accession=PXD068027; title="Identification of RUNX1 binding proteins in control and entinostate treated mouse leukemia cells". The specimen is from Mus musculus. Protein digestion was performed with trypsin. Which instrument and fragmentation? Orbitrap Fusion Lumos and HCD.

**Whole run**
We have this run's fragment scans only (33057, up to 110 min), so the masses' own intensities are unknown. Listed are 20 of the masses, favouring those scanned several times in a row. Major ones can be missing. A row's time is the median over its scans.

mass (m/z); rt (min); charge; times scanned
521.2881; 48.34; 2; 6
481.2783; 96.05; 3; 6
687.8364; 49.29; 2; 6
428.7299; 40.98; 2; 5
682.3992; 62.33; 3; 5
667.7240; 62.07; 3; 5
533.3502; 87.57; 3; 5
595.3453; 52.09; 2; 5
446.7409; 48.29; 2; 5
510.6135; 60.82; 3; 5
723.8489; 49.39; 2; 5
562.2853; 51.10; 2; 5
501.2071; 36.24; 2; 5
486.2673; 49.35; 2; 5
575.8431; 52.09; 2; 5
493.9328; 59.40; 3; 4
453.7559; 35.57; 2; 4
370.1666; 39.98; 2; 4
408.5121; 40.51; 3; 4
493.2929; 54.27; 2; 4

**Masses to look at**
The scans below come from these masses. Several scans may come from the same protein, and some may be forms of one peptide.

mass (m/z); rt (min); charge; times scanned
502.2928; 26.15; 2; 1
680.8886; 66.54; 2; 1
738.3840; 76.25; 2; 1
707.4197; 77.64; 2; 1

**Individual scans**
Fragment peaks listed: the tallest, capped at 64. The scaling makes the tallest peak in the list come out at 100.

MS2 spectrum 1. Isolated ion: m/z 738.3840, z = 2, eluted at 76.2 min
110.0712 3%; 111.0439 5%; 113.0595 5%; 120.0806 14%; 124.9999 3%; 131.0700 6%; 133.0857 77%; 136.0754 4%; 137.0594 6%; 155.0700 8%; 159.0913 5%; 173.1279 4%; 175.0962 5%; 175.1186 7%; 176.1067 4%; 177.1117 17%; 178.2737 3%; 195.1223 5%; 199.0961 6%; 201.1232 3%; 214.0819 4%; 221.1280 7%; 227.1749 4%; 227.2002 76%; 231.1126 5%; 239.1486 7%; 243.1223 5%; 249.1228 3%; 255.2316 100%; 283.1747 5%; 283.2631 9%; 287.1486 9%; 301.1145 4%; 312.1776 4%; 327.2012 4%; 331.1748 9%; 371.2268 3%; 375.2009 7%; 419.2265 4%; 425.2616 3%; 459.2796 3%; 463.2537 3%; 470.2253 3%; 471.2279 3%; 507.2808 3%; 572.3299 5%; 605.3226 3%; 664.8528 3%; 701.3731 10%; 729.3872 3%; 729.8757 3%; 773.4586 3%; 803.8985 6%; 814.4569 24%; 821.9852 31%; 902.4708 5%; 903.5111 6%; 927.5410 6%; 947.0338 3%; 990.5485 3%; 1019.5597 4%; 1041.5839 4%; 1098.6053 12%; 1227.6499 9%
Best hit: FTEGNILEFLHR - secure, 99%
From: Non-SMC condensin I complex, subunit G (Ncapg, E9PWG6)
Assignments: 110.0712 is imm H, 120.0806 is imm F, 175.1186 is y1, 221.1280 is a2, 231.1126 is b2-H2O, 249.1228 is b2, 301.1145 is internal EGN, 312.1776 is y2, 425.2616 is y3, 572.3299 is y4, 605.3226 is y10-H2O++, 664.8528 is y11++, 701.3731 is y5, 729.3872 is parent-H2O++, 729.8757 is parent-NH3++, 814.4569 is y6, 927.5410 is y7, 1041.5839 is y8, 1098.6053 is y9, 1227.6499 is y10

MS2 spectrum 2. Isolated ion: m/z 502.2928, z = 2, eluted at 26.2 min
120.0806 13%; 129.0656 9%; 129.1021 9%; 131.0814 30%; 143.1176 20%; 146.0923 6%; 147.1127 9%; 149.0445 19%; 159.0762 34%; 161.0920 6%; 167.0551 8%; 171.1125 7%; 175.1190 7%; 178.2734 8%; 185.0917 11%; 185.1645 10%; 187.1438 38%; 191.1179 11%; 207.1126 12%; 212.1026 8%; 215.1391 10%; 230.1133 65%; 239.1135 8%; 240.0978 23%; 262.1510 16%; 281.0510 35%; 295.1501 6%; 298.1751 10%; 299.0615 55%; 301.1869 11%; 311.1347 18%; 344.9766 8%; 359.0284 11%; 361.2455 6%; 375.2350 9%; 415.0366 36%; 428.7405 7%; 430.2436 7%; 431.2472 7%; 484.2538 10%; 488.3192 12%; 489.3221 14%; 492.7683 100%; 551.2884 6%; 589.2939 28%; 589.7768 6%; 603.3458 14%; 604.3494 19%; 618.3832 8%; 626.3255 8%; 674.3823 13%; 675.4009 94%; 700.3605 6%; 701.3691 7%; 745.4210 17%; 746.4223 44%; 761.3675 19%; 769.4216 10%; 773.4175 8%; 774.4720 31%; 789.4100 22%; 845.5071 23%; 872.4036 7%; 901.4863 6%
Best hit: SAAVGGTVTIK - secure, 99%
Assignments: 129.1021 is y1-H2O, 131.0814 is a2, 147.1127 is y1, 159.0762 is b2, 212.1026 is b3-H2O, 230.1133 is b3, 361.2455 is y3, 618.3832 is y6, 675.4009 is y7, 774.4720 is y8, 845.5071 is y9

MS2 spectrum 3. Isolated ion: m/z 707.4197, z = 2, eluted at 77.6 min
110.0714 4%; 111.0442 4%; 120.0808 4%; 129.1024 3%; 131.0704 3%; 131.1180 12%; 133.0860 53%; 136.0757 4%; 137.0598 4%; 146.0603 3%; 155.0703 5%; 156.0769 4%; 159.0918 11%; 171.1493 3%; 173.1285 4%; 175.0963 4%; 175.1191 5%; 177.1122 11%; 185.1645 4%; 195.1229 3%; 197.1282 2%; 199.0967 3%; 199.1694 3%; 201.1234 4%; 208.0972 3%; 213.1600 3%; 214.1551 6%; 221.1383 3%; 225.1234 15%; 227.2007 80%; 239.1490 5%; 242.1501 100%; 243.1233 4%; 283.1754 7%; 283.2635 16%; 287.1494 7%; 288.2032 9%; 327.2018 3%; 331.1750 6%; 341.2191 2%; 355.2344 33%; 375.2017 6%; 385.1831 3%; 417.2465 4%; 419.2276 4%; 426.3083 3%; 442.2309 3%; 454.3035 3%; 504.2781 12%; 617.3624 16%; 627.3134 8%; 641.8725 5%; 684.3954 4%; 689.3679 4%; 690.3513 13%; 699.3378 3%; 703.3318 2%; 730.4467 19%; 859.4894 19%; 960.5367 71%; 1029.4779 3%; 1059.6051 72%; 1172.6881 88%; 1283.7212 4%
Best hit: IQIVTEIISEIR - secure, 99%
From: Non-SMC condensin I complex, subunit G (Ncapg, E9PWG6)
Assignments: 173.1285 is internal VT-CO, 175.1191 is y1, 185.1645 is internal IV-CO, 201.1234 is internal VT, 213.1600 is internal IV, 214.1551 is a2, 225.1234 is b2-NH3, 242.1501 is b2, 288.2032 is y2, 341.2191 is internal QIV, 355.2344 is b3, 417.2465 is y3, 426.3083 is a4, 454.3035 is b4, 504.2781 is y4, 617.3624 is y5, 641.8725 is y11-H2O++, 684.3954 is b6, 730.4467 is y6, 859.4894 is y7, 960.5367 is y8, 1059.6051 is y9, 1172.6881 is y10, 1283.7212 is y11-NH3

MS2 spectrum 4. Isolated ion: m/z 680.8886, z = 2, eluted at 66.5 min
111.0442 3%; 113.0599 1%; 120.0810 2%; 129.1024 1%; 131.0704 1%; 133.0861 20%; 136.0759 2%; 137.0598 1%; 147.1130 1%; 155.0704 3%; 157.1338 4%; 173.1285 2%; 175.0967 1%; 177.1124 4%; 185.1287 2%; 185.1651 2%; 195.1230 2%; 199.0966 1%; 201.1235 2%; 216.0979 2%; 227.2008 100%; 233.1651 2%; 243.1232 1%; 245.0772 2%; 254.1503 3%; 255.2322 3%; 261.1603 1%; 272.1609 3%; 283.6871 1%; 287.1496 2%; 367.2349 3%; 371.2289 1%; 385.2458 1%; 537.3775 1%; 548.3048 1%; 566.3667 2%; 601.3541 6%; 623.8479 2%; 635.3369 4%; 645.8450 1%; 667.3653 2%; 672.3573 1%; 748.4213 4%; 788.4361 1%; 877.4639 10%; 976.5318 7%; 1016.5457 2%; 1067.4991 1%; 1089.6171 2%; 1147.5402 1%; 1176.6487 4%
Best hit: ALSLVELSSNVTK - secure, 99%
From: Non-SMC condensin I complex, subunit G (Ncapg, E9PWG6)
Assignments: 129.1024 is y1-H2O, 147.1130 is y1, 157.1338 is a2, 185.1287 is b2, 254.1503 is b3-H2O, 272.1609 is b3, 367.2349 is b4-H2O, 385.2458 is b4, 548.3048 is y5, 635.3369 is y6, 748.4213 is y7, 877.4639 is y8, 976.5318 is y9, 1089.6171 is y10, 1176.6487 is y11

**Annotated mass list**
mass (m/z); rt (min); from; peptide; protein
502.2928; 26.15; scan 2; SAAVGGTVTIK; -
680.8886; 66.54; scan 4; ALSLVELSSNVTK; Ncapg
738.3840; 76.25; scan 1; FTEGNILEFLHR; Ncapg
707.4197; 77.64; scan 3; IQIVTEIISEIR; Ncapg

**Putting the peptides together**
- Scans 1, 3 and 4: 3 peptides of Non-SMC condensin I complex, subunit G (Ncapg, E9PWG6). These scans cover residues 276-287, 459-470 and 851-863 of its 1004 residues.